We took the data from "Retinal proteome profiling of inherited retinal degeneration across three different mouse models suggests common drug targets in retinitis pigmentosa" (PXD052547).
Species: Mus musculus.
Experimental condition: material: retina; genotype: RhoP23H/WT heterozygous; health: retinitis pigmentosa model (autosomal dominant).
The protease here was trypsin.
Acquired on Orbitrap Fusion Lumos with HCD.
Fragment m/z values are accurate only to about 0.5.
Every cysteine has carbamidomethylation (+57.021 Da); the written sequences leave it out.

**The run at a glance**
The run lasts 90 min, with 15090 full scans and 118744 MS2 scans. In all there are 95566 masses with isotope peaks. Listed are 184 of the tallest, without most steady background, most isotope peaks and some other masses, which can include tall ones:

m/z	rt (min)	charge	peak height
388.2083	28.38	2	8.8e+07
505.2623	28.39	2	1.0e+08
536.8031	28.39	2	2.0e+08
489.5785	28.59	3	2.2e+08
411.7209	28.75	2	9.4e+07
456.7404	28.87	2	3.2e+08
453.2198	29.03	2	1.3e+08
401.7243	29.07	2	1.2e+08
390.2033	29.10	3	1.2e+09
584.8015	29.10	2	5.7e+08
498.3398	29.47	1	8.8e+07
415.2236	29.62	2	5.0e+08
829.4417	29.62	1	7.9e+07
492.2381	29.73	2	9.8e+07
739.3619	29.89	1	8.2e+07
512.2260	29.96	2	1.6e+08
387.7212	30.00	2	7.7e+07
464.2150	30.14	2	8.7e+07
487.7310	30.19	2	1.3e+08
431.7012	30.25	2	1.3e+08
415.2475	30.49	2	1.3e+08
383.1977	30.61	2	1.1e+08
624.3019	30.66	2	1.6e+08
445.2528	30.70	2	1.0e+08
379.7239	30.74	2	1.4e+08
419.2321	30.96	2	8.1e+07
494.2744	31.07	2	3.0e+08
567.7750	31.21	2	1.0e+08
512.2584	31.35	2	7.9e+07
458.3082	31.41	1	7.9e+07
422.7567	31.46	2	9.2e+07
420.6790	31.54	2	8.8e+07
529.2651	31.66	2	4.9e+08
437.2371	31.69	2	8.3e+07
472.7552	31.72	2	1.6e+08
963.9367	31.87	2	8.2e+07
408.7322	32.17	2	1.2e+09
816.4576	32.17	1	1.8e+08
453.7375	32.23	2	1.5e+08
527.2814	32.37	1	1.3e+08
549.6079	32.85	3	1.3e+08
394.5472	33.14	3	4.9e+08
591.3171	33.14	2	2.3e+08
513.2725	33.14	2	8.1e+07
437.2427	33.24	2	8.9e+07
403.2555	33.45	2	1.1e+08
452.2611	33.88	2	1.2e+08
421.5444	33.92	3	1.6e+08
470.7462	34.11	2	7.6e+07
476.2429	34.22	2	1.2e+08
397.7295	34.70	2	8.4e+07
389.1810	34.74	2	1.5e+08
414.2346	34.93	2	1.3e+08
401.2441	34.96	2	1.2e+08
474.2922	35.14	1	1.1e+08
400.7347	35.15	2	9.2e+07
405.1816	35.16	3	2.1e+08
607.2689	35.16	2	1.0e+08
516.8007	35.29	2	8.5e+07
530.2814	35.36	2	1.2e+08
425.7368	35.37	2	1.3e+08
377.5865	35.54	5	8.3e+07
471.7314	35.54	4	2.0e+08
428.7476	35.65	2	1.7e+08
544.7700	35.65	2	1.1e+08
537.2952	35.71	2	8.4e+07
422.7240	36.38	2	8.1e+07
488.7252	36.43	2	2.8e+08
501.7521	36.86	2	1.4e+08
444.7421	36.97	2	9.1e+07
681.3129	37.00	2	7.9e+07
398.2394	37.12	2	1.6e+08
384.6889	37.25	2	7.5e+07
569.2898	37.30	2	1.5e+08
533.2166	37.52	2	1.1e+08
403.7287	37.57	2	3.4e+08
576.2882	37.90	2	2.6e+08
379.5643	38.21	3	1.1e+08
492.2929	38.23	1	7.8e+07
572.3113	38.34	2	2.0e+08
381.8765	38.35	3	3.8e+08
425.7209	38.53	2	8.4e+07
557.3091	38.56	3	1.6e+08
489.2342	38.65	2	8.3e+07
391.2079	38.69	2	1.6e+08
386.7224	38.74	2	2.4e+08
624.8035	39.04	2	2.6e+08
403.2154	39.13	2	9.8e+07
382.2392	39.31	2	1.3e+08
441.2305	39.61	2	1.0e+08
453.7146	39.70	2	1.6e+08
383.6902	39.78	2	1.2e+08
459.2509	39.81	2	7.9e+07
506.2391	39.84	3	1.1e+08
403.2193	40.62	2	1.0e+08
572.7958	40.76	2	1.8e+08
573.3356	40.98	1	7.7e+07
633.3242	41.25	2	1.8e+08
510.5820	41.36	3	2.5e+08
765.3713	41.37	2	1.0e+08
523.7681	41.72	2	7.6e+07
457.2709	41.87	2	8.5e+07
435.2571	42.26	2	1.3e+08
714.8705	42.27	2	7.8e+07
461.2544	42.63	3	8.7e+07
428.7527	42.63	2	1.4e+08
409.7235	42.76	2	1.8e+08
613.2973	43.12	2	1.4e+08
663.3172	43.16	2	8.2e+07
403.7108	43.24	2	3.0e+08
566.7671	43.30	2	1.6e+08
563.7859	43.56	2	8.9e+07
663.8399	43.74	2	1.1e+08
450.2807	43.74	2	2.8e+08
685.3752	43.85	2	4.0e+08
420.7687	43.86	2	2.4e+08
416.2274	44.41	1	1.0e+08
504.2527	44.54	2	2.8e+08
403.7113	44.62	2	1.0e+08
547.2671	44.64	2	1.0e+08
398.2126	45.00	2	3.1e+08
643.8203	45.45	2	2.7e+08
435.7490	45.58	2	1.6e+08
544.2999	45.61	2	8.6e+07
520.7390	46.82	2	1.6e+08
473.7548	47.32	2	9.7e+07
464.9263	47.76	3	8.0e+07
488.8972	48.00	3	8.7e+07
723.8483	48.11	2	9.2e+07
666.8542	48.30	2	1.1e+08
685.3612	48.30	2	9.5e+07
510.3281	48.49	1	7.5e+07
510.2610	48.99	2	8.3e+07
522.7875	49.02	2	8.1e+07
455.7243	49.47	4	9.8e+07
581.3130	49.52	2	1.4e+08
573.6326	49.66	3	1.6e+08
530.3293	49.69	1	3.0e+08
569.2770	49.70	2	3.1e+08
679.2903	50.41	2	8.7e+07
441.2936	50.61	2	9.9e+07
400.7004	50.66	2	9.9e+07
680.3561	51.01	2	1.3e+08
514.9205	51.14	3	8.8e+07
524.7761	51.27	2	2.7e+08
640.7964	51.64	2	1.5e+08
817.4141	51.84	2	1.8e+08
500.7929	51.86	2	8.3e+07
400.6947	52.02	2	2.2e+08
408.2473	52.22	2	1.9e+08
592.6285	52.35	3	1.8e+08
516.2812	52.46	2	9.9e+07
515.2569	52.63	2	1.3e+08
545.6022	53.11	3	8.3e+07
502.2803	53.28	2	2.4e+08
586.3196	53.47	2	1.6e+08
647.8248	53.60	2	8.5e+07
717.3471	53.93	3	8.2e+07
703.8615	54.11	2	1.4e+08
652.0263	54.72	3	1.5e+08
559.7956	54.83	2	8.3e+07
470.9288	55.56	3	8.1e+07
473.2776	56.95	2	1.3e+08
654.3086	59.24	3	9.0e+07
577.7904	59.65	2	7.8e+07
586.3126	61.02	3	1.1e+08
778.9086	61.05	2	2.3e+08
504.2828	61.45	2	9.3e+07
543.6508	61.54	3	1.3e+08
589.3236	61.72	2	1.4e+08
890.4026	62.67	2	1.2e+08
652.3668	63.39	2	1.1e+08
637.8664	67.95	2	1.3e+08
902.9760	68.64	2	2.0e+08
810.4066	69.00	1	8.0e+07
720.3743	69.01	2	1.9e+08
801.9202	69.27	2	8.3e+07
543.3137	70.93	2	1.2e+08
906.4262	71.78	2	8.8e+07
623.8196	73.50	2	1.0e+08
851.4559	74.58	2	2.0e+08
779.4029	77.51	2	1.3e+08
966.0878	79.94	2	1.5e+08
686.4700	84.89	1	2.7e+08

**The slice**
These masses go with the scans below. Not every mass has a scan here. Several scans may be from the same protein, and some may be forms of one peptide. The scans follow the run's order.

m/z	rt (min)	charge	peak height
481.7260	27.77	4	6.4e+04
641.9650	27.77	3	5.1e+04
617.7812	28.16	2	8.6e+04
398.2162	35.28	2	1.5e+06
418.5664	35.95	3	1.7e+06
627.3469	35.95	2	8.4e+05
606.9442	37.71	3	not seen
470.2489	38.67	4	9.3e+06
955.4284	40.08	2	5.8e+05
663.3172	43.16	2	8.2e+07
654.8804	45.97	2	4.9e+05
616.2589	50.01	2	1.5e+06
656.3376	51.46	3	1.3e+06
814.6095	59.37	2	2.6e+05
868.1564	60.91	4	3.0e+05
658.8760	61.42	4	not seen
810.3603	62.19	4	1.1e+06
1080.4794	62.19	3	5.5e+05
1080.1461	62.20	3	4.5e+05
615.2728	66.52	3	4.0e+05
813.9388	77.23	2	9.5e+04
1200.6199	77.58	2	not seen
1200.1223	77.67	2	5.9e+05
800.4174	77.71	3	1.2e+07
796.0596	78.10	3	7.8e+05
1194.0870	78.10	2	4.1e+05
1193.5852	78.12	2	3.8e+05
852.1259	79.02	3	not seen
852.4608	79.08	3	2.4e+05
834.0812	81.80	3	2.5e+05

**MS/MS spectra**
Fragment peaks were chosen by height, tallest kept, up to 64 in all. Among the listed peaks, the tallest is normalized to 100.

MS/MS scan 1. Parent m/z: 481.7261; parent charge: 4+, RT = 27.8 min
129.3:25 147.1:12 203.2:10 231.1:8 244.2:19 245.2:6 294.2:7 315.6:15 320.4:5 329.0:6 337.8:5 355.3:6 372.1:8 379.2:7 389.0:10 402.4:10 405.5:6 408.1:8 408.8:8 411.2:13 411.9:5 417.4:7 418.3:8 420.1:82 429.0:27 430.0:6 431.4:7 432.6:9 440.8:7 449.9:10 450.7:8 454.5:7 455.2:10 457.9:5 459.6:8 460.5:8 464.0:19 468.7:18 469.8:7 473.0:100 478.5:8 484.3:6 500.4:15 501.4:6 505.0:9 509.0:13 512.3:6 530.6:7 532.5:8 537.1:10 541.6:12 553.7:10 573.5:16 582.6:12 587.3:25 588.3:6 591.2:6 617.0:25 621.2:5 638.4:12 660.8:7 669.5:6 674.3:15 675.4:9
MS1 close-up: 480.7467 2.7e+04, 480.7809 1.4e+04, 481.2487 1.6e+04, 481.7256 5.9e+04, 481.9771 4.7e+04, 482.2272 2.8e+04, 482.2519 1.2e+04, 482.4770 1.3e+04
Assignments:
mz,ion
587.3,y5
244.2,y2
500.4,y4
674.3,y6
147.1,y1
231.1,b2
588.3,y5 iso1
501.4,y4 iso1
Suggested sequence: TEKEEDKSDTSSSQQPK
Match confidence: near certain, 99%

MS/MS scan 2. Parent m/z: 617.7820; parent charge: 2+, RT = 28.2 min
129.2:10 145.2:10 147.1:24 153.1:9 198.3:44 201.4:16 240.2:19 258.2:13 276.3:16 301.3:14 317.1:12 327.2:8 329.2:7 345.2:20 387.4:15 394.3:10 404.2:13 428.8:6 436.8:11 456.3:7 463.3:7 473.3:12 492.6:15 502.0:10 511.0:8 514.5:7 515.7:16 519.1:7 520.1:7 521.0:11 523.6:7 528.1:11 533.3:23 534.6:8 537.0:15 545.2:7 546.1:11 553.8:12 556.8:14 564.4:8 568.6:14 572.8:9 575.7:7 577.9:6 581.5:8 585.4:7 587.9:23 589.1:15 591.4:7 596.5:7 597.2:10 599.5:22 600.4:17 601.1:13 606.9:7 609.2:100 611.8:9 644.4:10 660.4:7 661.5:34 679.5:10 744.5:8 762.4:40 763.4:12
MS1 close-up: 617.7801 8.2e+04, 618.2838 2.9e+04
Assignments:
mz,ion
609.2,prec-18^2
762.4,y6
661.5,y5
147.1,y1
533.3,y4
345.2,b4
276.3,y2
404.2,y3
258.2,y2-18
473.3,b5
763.4,y6 iso1
317.1,a4
644.4,y5-17
145.2,b2
327.2,b4-18
456.3,b5-17
Suggested sequence: GSAEQTQEQEK
Match confidence: near certain, 99%

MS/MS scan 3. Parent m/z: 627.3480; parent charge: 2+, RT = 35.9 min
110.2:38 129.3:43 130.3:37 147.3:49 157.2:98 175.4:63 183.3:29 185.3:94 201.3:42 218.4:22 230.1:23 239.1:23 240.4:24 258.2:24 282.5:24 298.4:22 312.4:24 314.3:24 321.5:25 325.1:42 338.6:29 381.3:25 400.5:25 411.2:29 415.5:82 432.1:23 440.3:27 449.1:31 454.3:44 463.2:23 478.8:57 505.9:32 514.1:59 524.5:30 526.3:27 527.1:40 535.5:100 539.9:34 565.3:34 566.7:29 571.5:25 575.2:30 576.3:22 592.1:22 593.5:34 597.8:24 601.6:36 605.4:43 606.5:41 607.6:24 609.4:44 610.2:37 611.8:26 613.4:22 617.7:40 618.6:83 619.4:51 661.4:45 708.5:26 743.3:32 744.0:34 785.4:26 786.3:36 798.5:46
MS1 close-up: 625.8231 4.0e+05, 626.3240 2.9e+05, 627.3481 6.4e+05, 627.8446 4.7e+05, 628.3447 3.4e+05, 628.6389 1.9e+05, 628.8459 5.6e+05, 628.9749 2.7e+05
Assignments:
mz,ion
535.5,y10^2
157.2,a2
185.3,b2
618.6,prec-18^2
478.8,y9^2
147.3,y1
798.5,y7
661.4,y6
129.3,y1-18
110.2,imm H
593.5,b6
708.5,b7
258.2,y2-17
298.4,b3
592.1,y11^2
Suggested sequence: ALLSAHDTVAQK
Match confidence: near certain, 99%

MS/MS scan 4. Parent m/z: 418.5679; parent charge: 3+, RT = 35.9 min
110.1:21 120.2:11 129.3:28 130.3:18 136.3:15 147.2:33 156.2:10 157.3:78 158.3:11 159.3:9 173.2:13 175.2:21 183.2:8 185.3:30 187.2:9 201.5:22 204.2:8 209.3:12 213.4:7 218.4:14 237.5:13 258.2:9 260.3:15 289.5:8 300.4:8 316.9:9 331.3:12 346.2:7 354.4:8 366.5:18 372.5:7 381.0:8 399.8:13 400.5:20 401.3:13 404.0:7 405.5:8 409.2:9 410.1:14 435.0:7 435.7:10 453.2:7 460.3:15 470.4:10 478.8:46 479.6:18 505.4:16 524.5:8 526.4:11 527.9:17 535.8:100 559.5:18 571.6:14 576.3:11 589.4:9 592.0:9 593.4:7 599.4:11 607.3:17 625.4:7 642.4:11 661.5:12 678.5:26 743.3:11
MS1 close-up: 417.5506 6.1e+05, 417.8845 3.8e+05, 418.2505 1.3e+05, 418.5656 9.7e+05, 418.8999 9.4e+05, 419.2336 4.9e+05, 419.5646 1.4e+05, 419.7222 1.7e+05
Same neutral mass as scan 3, in a different charge state and at about the same time. Recurring here: scan 3's b2, b6, y1, y6, y9^2, y10^2 and y11^2.
Assignments:
mz,ion
535.8,y10^2
157.3,a2
478.8,y9^2
147.2,y1
185.3,b2
110.1,imm H
399.8,y7^2
331.3,y6^2
661.5,y6
592.0,y11^2
405.5,b8^2
593.4,b6
346.2,y3
Suggested sequence: ALLSAHDTVAQK
Match confidence: near certain, 99%

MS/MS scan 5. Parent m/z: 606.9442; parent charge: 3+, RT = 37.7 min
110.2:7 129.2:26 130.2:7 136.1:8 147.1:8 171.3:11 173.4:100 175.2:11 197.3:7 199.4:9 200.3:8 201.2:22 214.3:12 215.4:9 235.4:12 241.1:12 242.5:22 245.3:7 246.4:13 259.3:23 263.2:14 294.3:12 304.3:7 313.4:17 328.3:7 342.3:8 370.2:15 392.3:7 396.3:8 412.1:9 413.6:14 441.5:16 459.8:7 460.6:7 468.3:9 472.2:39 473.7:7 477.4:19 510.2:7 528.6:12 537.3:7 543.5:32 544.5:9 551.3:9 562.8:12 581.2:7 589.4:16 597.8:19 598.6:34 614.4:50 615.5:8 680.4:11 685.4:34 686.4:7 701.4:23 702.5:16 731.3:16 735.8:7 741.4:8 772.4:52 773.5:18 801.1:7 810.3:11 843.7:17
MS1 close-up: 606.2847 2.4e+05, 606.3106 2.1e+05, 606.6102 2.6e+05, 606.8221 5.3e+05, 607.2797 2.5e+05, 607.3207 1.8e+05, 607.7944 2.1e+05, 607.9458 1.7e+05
Assignments:
mz,ion
173.4,a2
614.4,y5
701.4,y6
201.2,b2
680.4,y12^2
175.2,y1
551.3,y10^2
615.5,y5 iso1
110.2,imm H
Suggested sequence: SIEEEEDVSVSSSHQR isolated at M+1
Match confidence: very likely, 85%
Other candidates: SIEEEEDVSVSSSHQ[Deamidated]R (long shot, 5%)

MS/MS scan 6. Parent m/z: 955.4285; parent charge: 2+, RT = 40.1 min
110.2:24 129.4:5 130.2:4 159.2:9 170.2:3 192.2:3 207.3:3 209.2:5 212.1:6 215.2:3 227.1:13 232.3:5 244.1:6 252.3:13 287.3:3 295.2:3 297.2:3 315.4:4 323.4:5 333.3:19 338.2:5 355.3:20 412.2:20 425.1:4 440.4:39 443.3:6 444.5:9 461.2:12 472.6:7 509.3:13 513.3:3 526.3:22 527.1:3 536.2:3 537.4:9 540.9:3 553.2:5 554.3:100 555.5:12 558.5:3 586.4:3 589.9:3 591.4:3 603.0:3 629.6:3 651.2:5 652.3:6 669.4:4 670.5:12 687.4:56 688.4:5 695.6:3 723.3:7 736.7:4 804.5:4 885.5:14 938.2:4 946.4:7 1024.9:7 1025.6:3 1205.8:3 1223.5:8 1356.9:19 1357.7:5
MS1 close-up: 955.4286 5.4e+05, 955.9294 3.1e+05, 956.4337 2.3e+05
Assignments:
mz,ion
554.3,b5
687.4,y5
440.4,b4
110.2,imm H
526.3,a5
412.2,a4
1356.9,y12
333.3,y2
885.5,y7
555.5,b5 iso1
461.2,y3
159.2,imm W
537.4,b5-17
444.5,y3-17
1223.5,b12
443.3,y3-18
1357.7,y12 iso1
688.4,y5 iso1
651.2,b6
232.3,b2
315.4,y2-18
669.4,y5-18
804.5,y14^2
1025.6,b10
536.2,b5-18
Suggested sequence: ACAHNPTGTDPTPEQWK
Match confidence: near certain, 99%

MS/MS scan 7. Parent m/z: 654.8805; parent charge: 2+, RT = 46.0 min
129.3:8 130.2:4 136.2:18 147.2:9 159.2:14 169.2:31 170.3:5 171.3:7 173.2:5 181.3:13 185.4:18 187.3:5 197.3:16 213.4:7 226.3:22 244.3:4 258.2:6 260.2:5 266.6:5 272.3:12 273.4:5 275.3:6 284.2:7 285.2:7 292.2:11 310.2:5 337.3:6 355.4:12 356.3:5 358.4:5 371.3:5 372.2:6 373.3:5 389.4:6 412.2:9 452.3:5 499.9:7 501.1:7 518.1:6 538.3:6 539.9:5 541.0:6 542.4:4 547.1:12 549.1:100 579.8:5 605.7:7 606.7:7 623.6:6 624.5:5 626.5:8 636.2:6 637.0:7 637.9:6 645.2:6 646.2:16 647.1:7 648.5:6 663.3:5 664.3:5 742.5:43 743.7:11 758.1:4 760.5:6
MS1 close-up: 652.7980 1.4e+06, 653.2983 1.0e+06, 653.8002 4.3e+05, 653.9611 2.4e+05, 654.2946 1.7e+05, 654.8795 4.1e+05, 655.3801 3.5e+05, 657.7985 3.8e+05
Assignments:
mz,ion
549.1,y11^2
742.5,y7
185.4,a2
743.7,y7 iso1
292.2,b3-18
147.2,y1
275.3,y2
664.3,b7
310.2,b3
Suggested sequence: VIPVSAPPVSSQK
Match confidence: near certain, 99%

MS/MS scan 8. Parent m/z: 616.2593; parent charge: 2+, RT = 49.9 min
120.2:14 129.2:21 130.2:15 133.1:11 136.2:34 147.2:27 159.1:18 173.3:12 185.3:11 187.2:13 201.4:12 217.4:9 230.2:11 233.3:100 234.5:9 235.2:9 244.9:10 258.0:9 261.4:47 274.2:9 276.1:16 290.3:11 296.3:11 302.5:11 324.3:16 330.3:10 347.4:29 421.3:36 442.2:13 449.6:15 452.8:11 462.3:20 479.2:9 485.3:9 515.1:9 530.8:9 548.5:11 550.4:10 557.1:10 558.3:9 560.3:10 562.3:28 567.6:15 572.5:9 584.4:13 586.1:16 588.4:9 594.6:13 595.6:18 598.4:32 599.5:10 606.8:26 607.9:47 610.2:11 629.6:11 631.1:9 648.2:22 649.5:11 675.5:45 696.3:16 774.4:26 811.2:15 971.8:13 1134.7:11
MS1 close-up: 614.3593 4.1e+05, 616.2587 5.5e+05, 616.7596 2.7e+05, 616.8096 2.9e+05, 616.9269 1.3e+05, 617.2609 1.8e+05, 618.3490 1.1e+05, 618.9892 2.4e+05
Assignments:
mz,ion
233.3,a2
261.4,b2
421.3,b3
136.2,imm Y
347.4,y3
147.2,y1
648.2,y5
129.2,y1-18
462.3,y4
159.1,imm W
276.1,y2
584.4,b4
1134.7,y8
330.3,y3-17
Suggested sequence: PYCYWDAEK
Match confidence: near certain, 99%

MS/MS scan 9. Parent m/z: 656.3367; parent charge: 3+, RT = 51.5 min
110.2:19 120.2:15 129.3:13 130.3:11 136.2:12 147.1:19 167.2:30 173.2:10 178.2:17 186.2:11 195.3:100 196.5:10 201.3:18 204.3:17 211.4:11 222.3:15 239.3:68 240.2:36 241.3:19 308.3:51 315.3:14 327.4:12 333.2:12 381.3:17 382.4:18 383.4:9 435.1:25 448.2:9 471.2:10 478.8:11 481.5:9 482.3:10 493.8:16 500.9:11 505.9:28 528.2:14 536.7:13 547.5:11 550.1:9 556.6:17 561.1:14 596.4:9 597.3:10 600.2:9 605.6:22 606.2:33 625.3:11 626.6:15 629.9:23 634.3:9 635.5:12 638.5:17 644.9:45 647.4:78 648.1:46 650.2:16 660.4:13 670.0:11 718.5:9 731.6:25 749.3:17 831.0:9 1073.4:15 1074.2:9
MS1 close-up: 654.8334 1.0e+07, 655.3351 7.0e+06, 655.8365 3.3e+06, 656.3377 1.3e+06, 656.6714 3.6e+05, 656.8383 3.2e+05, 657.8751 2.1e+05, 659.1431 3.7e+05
Assignments:
mz,ion
195.3,b2
308.3,b3
167.2,a2 or y3^2
435.1,y8^2
731.6,y7
110.2,imm H
147.1,y1
749.3,y15^2
204.3,y2
626.6,y12^2
315.3,b6^2 or y3-18
528.2,b5
129.3,y1-18
660.4,y6
136.2,imm Y
333.2,y3
186.2,y2-18
500.9,b10^2
670.0,y13^2
471.2,b4
448.2,y4
Suggested sequence: GHLYGTSVNAVHAVLDEGK
Match confidence: near certain, 99%

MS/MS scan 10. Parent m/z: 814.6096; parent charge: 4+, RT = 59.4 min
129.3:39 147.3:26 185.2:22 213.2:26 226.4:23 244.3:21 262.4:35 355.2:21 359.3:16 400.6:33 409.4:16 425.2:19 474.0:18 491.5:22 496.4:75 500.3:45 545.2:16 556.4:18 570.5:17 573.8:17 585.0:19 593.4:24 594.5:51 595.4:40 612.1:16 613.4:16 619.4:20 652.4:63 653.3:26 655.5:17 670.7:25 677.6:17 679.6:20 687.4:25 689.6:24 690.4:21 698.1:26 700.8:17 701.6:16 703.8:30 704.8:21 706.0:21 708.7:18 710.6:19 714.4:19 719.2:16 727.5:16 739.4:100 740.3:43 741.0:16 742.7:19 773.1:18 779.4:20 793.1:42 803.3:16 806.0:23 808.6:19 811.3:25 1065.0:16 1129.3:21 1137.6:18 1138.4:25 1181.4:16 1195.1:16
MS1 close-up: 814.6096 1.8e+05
Assignments:
mz,ion
739.4,y7
496.4,y4
652.4,y6
740.3,y7 iso1
595.4,y5
129.3,y1-18
262.4,y2
653.3,y6 iso1
147.3,y1
687.4,b6
689.6,b11^2
491.5,y9^2
714.4,y13^2
556.4,b5
1137.6,b19^2
409.4,y3
Suggested sequence: M[Oxidation]TVAHMWFDNQIHEADTTENQSGVSFDK isolated at M+1
Match confidence: likely, 65%
Other candidates: M[Oxidation]TVAHMWFDN[Deamidated]QIHEADTTENQSGVSFDK (long shot, 10%); M[Oxidation]TVAHMWFDNQ[Deamidated]IHEADTTENQSGVSFDK (long shot, 5%); none of these (long shot, 20%)

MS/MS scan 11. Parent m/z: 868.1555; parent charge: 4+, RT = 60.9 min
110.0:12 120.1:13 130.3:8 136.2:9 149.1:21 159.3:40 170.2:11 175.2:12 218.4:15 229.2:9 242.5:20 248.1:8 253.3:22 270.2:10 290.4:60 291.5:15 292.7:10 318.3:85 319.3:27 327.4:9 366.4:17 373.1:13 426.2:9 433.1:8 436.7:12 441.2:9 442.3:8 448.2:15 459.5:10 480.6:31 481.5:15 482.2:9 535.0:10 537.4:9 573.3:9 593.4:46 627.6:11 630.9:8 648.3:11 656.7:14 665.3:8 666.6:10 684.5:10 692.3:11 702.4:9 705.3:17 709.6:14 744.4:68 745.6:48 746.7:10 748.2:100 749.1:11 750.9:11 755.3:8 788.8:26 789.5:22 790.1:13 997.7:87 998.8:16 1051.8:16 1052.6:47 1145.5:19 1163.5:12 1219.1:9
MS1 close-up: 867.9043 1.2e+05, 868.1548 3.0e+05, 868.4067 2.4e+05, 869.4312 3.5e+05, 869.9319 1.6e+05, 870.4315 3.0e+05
Assignments:
mz,ion
318.3,b2
744.4,y7
290.4,y2
159.3,imm W
789.5,b7-18
1145.5,b10
373.1,y7^2
175.2,y1
110.0,imm H
627.6,y11^2 or y17^3
136.2,imm Y
Suggested sequence: WMYPGDGPLQSNDKEQLQAGWSVHPGAQTDR isolated at M+1
Match confidence: toss-up, 50%
Other candidates: WMYPGDGPLQSNDKEQLQAGWSVHPGAQ[Deamidated]TDR (long shot, 20%); WMYPGDGPLQSN[Deamidated]DKEQLQAGWSVHPGAQTDR (long shot, 5%); none of these (long shot, 25%)

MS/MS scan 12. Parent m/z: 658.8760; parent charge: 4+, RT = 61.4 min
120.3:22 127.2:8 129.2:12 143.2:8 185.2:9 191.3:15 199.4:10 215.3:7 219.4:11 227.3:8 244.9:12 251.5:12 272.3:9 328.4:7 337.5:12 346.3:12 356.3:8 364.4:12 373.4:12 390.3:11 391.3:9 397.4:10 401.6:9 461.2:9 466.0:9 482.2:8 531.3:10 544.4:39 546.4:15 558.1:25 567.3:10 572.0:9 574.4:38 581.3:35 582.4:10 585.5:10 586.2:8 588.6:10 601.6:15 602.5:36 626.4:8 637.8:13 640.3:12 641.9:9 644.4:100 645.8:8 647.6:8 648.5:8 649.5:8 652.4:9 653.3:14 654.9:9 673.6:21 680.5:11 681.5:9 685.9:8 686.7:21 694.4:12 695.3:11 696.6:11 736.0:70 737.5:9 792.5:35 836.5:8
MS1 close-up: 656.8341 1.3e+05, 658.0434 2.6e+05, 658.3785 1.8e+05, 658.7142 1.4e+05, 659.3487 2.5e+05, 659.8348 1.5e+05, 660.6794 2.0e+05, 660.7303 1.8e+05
Assignments:
mz,ion
574.4,b5
581.3,y5
673.6,b6
364.4,b3
251.5,b2
337.5,b6^2
346.3,b3-18
696.6,y6
680.5,y12^2
582.4,y5 iso1
401.6,b7^2
272.3,y2
836.5,y15^2
Suggested sequence: HLLPLVQCPTLIVHGEKDPLVPR isolated at M+1
Match confidence: very likely, 85%
Other candidates: none of these (long shot, 15%)

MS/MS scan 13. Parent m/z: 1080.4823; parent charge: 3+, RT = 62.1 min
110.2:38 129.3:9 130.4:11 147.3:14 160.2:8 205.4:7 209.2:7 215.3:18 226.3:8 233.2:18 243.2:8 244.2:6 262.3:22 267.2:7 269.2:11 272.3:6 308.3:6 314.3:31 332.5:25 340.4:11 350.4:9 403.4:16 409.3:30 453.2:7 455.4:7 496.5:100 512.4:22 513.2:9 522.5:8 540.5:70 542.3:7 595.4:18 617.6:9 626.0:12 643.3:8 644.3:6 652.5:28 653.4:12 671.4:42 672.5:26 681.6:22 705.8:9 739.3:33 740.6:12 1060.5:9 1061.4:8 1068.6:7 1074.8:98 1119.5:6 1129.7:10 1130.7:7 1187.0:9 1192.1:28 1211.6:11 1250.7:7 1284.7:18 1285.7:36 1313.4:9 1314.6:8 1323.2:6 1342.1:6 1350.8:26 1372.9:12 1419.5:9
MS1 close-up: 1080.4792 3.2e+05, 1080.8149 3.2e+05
Assignments:
mz,ion
496.5,y4
540.5,b5
671.4,b6
110.2,imm H
739.3,y7
314.3,b3-18
409.3,y3
652.5,y6
332.5,b3
681.6,b11^2
262.3,y2
215.3,b2-18
233.2,b2
1284.7,y22^2
595.4,y5
403.4,b4
147.3,y1
1211.6,y11
130.4,y1-17
1129.7,b19^2
129.3,y1-18
617.6,b10^2
1187.0,b20^2
1060.5,y19^2
522.5,b5-18
643.3,b16^3
1250.7,b21^2
1119.5,b9
Suggested sequence: MTVAHMWFDNQIHEADTTENQSGVSFDK isolated at M+1
Match confidence: likely, 70%
Other candidates: MTVAHMWFDN[Deamidated]QIHEADTTENQSGVSFDK (long shot, 10%); MTVAHMWFDNQ[Deamidated]IHEADTTENQSGVSFDK (long shot, 5%); none of these (long shot, 15%)

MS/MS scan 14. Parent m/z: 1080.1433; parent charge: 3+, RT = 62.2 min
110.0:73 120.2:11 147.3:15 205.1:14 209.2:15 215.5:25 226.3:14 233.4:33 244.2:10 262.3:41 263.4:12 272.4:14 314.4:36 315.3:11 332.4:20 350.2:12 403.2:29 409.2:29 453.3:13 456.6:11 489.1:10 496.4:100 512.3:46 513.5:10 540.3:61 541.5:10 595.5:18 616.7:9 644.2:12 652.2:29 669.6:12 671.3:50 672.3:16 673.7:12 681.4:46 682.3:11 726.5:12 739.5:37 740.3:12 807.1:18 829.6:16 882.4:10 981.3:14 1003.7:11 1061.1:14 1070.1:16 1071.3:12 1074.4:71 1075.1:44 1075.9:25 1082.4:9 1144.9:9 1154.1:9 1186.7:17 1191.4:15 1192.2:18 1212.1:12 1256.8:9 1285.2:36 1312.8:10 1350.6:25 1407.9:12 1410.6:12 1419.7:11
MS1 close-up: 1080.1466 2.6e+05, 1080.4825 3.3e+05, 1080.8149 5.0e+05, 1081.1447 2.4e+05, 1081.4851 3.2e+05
Assignments:
mz,ion
496.4,y4
110.0,imm H
1074.4,prec-18^3
540.3,b5
671.3,b6
681.4,b11^2
262.3,y2
739.5,y7
314.4,b3-18
233.4,b2
403.2,b4
409.2,y3
652.2,y6
332.4,b3
595.5,y5
1186.7,b20^2
672.3,b6 iso1
829.6,a7
147.3,y1
205.1,a2 or y3^2
669.6,y18^3
120.2,imm F
1003.7,y18^2
1312.8,y12
Suggested sequence: MTVAHMWFDNQIHEADTTENQSGVSFDK
Match confidence: near certain, 99%

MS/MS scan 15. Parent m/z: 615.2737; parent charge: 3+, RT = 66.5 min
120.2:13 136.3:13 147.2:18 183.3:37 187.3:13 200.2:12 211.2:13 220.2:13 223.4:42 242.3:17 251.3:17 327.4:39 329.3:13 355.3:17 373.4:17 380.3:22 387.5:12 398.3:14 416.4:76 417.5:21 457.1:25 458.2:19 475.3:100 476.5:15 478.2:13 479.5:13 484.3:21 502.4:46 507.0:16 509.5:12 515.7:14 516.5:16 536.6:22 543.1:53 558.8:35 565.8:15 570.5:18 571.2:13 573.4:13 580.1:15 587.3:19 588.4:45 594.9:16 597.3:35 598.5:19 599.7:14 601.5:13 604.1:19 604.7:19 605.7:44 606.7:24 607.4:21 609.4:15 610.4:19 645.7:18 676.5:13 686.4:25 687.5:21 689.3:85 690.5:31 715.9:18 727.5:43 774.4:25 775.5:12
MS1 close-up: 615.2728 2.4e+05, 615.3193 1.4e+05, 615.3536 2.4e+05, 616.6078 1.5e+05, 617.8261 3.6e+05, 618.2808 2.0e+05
Assignments: nothing assigned
Suggested sequence: unassigned

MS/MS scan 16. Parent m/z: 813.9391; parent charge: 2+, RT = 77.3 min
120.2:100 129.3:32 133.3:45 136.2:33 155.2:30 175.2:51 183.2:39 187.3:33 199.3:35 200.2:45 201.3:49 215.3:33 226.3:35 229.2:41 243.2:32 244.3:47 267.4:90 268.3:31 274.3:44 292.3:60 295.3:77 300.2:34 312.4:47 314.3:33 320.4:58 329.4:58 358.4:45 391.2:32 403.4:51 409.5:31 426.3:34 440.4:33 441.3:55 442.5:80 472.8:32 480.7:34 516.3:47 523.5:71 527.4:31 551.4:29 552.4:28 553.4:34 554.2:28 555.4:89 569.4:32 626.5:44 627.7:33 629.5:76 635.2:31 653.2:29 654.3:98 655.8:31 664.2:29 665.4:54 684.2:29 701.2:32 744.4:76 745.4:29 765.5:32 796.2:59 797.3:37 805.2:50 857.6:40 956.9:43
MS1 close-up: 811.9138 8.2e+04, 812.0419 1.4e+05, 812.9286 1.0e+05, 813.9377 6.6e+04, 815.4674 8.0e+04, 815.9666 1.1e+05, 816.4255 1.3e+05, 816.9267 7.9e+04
Assignments:
mz,ion
744.4,y6
629.5,y5
329.4,b3
403.4,y3
175.2,y1
805.2,prec-18^2
516.3,y4
200.2,b2
274.3,y2
956.9,y8
857.6,y7
745.4,y6 iso1
653.2,b6-18
Suggested sequence: QAEENVVIDILEVR
Match confidence: near certain, 99%

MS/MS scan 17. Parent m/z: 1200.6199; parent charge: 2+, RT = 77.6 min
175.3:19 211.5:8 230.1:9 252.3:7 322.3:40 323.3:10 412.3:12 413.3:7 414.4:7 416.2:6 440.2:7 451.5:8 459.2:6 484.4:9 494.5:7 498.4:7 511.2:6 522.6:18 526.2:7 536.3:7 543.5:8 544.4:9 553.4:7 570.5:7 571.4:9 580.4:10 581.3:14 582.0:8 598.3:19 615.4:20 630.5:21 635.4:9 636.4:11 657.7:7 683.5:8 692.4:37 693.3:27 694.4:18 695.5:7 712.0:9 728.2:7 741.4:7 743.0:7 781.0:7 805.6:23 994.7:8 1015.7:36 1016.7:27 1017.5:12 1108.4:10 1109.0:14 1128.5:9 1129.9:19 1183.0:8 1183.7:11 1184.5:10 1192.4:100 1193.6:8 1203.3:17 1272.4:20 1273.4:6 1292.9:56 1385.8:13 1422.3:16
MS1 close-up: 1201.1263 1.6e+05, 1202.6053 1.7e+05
Assignments:
mz,ion
322.3,y2
692.4,y6
1015.7,y9
1016.7,y9 iso1
805.6,y7
615.4,b6
175.3,y1
598.3,b6-17
522.6,y4
1109.0,y19^2
1385.8,b12
635.4,y5
451.5,y3
511.2,b5-17
Suggested sequence: IANDNSLN[Deamidated]HEYLPILGLAEFR
Match confidence: likely, 70%
Other candidates: none of these (long shot, 30%)

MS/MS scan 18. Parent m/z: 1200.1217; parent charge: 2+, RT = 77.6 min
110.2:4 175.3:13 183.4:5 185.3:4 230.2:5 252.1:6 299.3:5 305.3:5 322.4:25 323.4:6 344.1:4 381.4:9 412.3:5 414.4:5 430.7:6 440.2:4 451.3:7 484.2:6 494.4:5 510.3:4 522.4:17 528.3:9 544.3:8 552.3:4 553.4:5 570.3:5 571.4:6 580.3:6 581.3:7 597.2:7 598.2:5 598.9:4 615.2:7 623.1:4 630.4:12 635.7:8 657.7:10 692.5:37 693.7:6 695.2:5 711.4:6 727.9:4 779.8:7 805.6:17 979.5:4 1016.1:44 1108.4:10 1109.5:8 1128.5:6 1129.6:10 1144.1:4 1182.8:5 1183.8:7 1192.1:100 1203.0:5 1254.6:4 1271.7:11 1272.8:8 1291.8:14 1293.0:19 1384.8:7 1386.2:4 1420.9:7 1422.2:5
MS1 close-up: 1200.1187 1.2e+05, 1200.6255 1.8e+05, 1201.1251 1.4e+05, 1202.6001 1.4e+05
Assignments:
mz,ion
692.5,y6
322.4,y2
805.6,y7
522.4,y4
1291.8,y11
175.3,y1
1271.7,b11
1108.4,y19^2
528.3,b5
1272.8,b11 iso1
1420.9,y12
1384.8,b12
451.3,y3
693.7,y6 iso1
711.4,b7-17
305.3,y2-17
414.4,b4
299.3,b3
1254.6,b11-17
110.2,imm H
510.3,b5-18
185.3,b2
979.5,b9
Suggested sequence: IANDNSLNHEYLPILGLAEFR
Match confidence: near certain, 99%

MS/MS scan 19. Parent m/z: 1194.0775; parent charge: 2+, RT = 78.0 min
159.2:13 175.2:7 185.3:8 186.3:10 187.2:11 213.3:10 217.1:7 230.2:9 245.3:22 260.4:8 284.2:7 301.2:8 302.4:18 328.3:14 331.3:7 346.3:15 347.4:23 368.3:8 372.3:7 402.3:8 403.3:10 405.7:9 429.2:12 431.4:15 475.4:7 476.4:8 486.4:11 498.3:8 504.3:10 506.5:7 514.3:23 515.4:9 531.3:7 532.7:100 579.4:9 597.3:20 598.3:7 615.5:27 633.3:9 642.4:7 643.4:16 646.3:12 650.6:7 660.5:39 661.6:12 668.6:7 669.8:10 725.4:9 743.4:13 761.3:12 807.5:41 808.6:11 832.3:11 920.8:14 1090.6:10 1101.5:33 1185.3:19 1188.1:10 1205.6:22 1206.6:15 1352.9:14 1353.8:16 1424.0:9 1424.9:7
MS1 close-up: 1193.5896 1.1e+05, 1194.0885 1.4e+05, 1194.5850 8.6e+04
Assignments:
mz,ion
532.7,y5
807.5,y7
660.5,y6
615.5,b6-18
514.3,b5-18
347.4,y3
1205.6,y11
302.4,b3
1353.8,b13
431.4,b4
1206.6,y11 iso1
920.8,y8
1352.9,y12
159.2,a2
743.4,b7-18
661.6,y6 iso1
761.3,b7
187.2,b2
832.3,b8
808.6,y7 iso1
504.3,a5
403.3,a4
515.4,b5-18 iso1
1424.0,y13
633.3,b6
260.4,y2
475.4,y4
642.4,y6-18
1424.9,y13 iso1
284.2,b3-18
Suggested sequence: SVDETTQAMAFDGIIFQGQSLK isolated at M+1
Match confidence: likely, 70%
Other candidates: none of these (long shot, 30%)

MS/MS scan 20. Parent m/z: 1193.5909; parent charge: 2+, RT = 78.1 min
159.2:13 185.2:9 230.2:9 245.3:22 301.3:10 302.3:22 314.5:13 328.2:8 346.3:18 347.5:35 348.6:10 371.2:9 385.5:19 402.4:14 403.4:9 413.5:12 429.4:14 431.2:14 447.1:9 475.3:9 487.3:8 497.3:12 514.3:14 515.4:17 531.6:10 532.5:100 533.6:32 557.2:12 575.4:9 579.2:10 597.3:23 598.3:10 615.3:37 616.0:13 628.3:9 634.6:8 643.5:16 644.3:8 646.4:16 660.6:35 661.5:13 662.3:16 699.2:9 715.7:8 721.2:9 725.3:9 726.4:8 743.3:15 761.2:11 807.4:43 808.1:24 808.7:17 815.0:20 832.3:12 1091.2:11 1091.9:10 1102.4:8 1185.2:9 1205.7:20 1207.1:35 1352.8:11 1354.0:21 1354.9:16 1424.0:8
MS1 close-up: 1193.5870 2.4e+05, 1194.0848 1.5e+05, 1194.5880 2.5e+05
Assignments:
mz,ion
532.5,y5 or b5
807.4,y7
615.3,b6-18
660.6,y6
347.5,y3
302.3,b3
1205.7,y11
515.4,y5-17 or b5-17
643.5,y6-17
514.3,b5-18
431.2,b4
159.2,a2
661.5,y6 iso1
832.3,b8
1352.8,y12
475.3,y4
644.3,y6-17 iso1
1424.0,y13
Suggested sequence: SVDETTQAMAFDGIIFQGQSLK
Match confidence: near certain, 99%

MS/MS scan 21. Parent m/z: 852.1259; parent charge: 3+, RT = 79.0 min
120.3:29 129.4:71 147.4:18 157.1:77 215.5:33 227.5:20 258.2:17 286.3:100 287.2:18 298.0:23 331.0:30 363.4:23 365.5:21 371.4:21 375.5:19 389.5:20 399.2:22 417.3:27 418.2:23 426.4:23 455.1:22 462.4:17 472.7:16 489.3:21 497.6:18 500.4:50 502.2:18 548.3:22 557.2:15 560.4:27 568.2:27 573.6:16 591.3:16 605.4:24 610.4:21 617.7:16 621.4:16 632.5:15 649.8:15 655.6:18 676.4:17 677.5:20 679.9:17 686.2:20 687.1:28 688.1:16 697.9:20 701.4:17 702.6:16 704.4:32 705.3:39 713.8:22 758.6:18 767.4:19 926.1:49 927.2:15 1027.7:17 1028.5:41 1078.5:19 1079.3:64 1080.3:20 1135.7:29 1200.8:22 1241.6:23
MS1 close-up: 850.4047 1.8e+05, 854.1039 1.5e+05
Assignments:
mz,ion
286.3,b3
157.1,b2
129.4,a2 or y1-18
500.4,b5
926.1,y18^2
1028.5,y20^2
704.4,b7
331.0,y3
120.3,imm F
560.4,y6
1241.6,y12
399.2,b4
489.3,y5
1078.5,y21^2
258.2,a3
621.4,y12^2
557.2,b6
Suggested sequence: GVEITGFPEAQALGLQVFHAGTALK
Match confidence: near certain, 99%

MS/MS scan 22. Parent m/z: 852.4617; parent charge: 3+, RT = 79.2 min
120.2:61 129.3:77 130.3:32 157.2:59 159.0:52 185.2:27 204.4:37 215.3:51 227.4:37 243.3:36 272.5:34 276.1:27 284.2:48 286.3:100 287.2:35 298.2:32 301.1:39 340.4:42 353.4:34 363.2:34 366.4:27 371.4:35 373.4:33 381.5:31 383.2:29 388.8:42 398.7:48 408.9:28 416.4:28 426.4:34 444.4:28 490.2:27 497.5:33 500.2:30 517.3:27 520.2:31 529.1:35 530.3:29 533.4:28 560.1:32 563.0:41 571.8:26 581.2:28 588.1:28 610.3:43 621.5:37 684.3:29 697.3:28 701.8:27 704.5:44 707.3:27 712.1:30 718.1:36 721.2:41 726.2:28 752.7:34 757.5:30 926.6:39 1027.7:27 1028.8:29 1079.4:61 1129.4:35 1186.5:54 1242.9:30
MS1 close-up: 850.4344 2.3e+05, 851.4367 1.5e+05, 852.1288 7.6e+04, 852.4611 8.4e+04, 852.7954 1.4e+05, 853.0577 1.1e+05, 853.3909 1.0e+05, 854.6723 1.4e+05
Assignments:
mz,ion
286.3,b3
129.3,a2 or y1-18
120.2,imm F
157.2,b2
704.5,b7
621.5,y12^2
757.5,y22^3
500.2,b5
697.3,y7
Suggested sequence: GVEITGFPEAQALGLQVFHAGTALK isolated at M+1
Match confidence: toss-up, 45%
Other candidates: GVEITGFPEAQALGLQ[Deamidated]VFHAGTALK (long shot, 25%); GVEITGFPEAQ[Deamidated]ALGLQVFHAGTALK (long shot, 5%); none of these (long shot, 25%)

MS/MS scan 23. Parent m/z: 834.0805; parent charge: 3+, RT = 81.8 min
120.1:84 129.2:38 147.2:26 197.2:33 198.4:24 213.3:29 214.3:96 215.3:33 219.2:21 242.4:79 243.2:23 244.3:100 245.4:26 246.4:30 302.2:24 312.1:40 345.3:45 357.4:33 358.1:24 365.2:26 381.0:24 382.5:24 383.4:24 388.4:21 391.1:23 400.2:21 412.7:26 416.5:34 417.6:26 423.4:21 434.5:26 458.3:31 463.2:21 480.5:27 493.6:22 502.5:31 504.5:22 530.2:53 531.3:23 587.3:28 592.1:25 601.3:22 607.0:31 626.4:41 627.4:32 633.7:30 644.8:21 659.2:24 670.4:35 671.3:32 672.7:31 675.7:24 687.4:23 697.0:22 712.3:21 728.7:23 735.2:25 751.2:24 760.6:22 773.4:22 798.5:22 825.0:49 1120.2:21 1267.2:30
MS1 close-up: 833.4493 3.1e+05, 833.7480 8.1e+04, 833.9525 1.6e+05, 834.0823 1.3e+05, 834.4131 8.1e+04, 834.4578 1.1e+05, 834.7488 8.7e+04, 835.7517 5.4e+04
Assignments:
mz,ion
120.1,imm F
345.3,y3
626.4,y6
129.2,y1-18
458.3,y4
246.4,y2
147.2,y1
302.2,b3-18
773.4,y7
219.2,b2
388.4,b7^2
Suggested sequence: AFTNPEDACSFITSANFPALVVK isolated at M+1
Match confidence: very likely, 85%
Other candidates: none of these (long shot, 15%)

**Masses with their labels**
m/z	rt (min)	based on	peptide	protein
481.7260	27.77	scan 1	TEKEEDKSDTSSSQQPK	Pclo
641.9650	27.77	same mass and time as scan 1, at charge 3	TEKEEDKSDTSSSQQPK	Pclo
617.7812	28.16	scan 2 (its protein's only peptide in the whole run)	GSAEQTQEQEK	Gtf3c6 (rests on one peptide)
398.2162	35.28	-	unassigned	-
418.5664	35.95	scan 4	ALLSAHDTVAQK	Mpp4
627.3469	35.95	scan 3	ALLSAHDTVAQK	Mpp4
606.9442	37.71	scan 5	SIEEEEDVSVSSSHQR isolated at M+1	Mia3
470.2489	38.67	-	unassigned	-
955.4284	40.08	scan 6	ACAHNPTGTDPTPEQWK	Got1
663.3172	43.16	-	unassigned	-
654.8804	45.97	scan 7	VIPVSAPPVSSQK	Mpp4
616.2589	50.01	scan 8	PYCYWDAEK	Got1
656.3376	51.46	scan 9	GHLYGTSVNAVHAVLDEGK	Mpp4
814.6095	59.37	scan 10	M[Oxidation]TVAHMWFDNQIHEADTTENQSGVSFDK isolated at M+1 (uncertain)	Atp1a1, if the peptide is right
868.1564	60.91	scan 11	WMYPGDGPLQSNDKEQLQAGWSVHPGAQTDR isolated at M+1 (uncertain)	Rph3a, if the peptide is right
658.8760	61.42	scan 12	HLLPLVQCPTLIVHGEKDPLVPR isolated at M+1	Bphl
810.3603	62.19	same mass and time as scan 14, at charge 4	MTVAHMWFDNQIHEADTTENQSGVSFDK	Atp1a1
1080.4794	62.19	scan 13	MTVAHMWFDNQIHEADTTENQSGVSFDK isolated at M+1 (modification uncertain)	Atp1a1
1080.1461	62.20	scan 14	MTVAHMWFDNQIHEADTTENQSGVSFDK	Atp1a1
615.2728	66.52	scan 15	unassigned	-
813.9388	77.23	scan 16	QAEENVVIDILEVR	Sorcs2
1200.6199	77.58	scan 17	IANDNSLN[Deamidated]HEYLPILGLAEFR (uncertain)	Got1, if the peptide is right
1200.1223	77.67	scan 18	IANDNSLNHEYLPILGLAEFR	Got1
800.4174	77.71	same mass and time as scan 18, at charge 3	IANDNSLNHEYLPILGLAEFR	Got1
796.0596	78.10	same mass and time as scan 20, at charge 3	SVDETTQAMAFDGIIFQGQSLK	U2af2
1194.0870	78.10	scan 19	SVDETTQAMAFDGIIFQGQSLK isolated at M+1 (uncertain)	U2af2, if the peptide is right
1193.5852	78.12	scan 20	SVDETTQAMAFDGIIFQGQSLK	U2af2
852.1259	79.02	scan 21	GVEITGFPEAQALGLQVFHAGTALK	Gart
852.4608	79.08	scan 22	GVEITGFPEAQALGLQVFHAGTALK isolated at M+1 (only a guess)	Gart, if the peptide is right
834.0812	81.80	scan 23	AFTNPEDACSFITSANFPALVVK isolated at M+1	Gart

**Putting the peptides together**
- Scans 3, 4, 7 and 9: 3 peptides of MAGUK p55 subfamily member 4 (Mpp4, Q6P7F1). These scans cover residues 120-131, 230-242 and 500-518 of its 635 residues.
- Scans 6, 8 and 18: 3 peptides of Aspartate aminotransferase, cytoplasmic (Got1, P05201). These scans cover residues 61-81, 158-166 and 191-207 of its 413 residues. Scan 17 may belong here too.
- Scans 21 and 23: 2 peptides of Trifunctional purine biosynthetic protein adenosine-3 (Gart, Q64737). These scans cover residues 126-148 and 351-375 of its 1010 residues. Scan 22 may belong here too.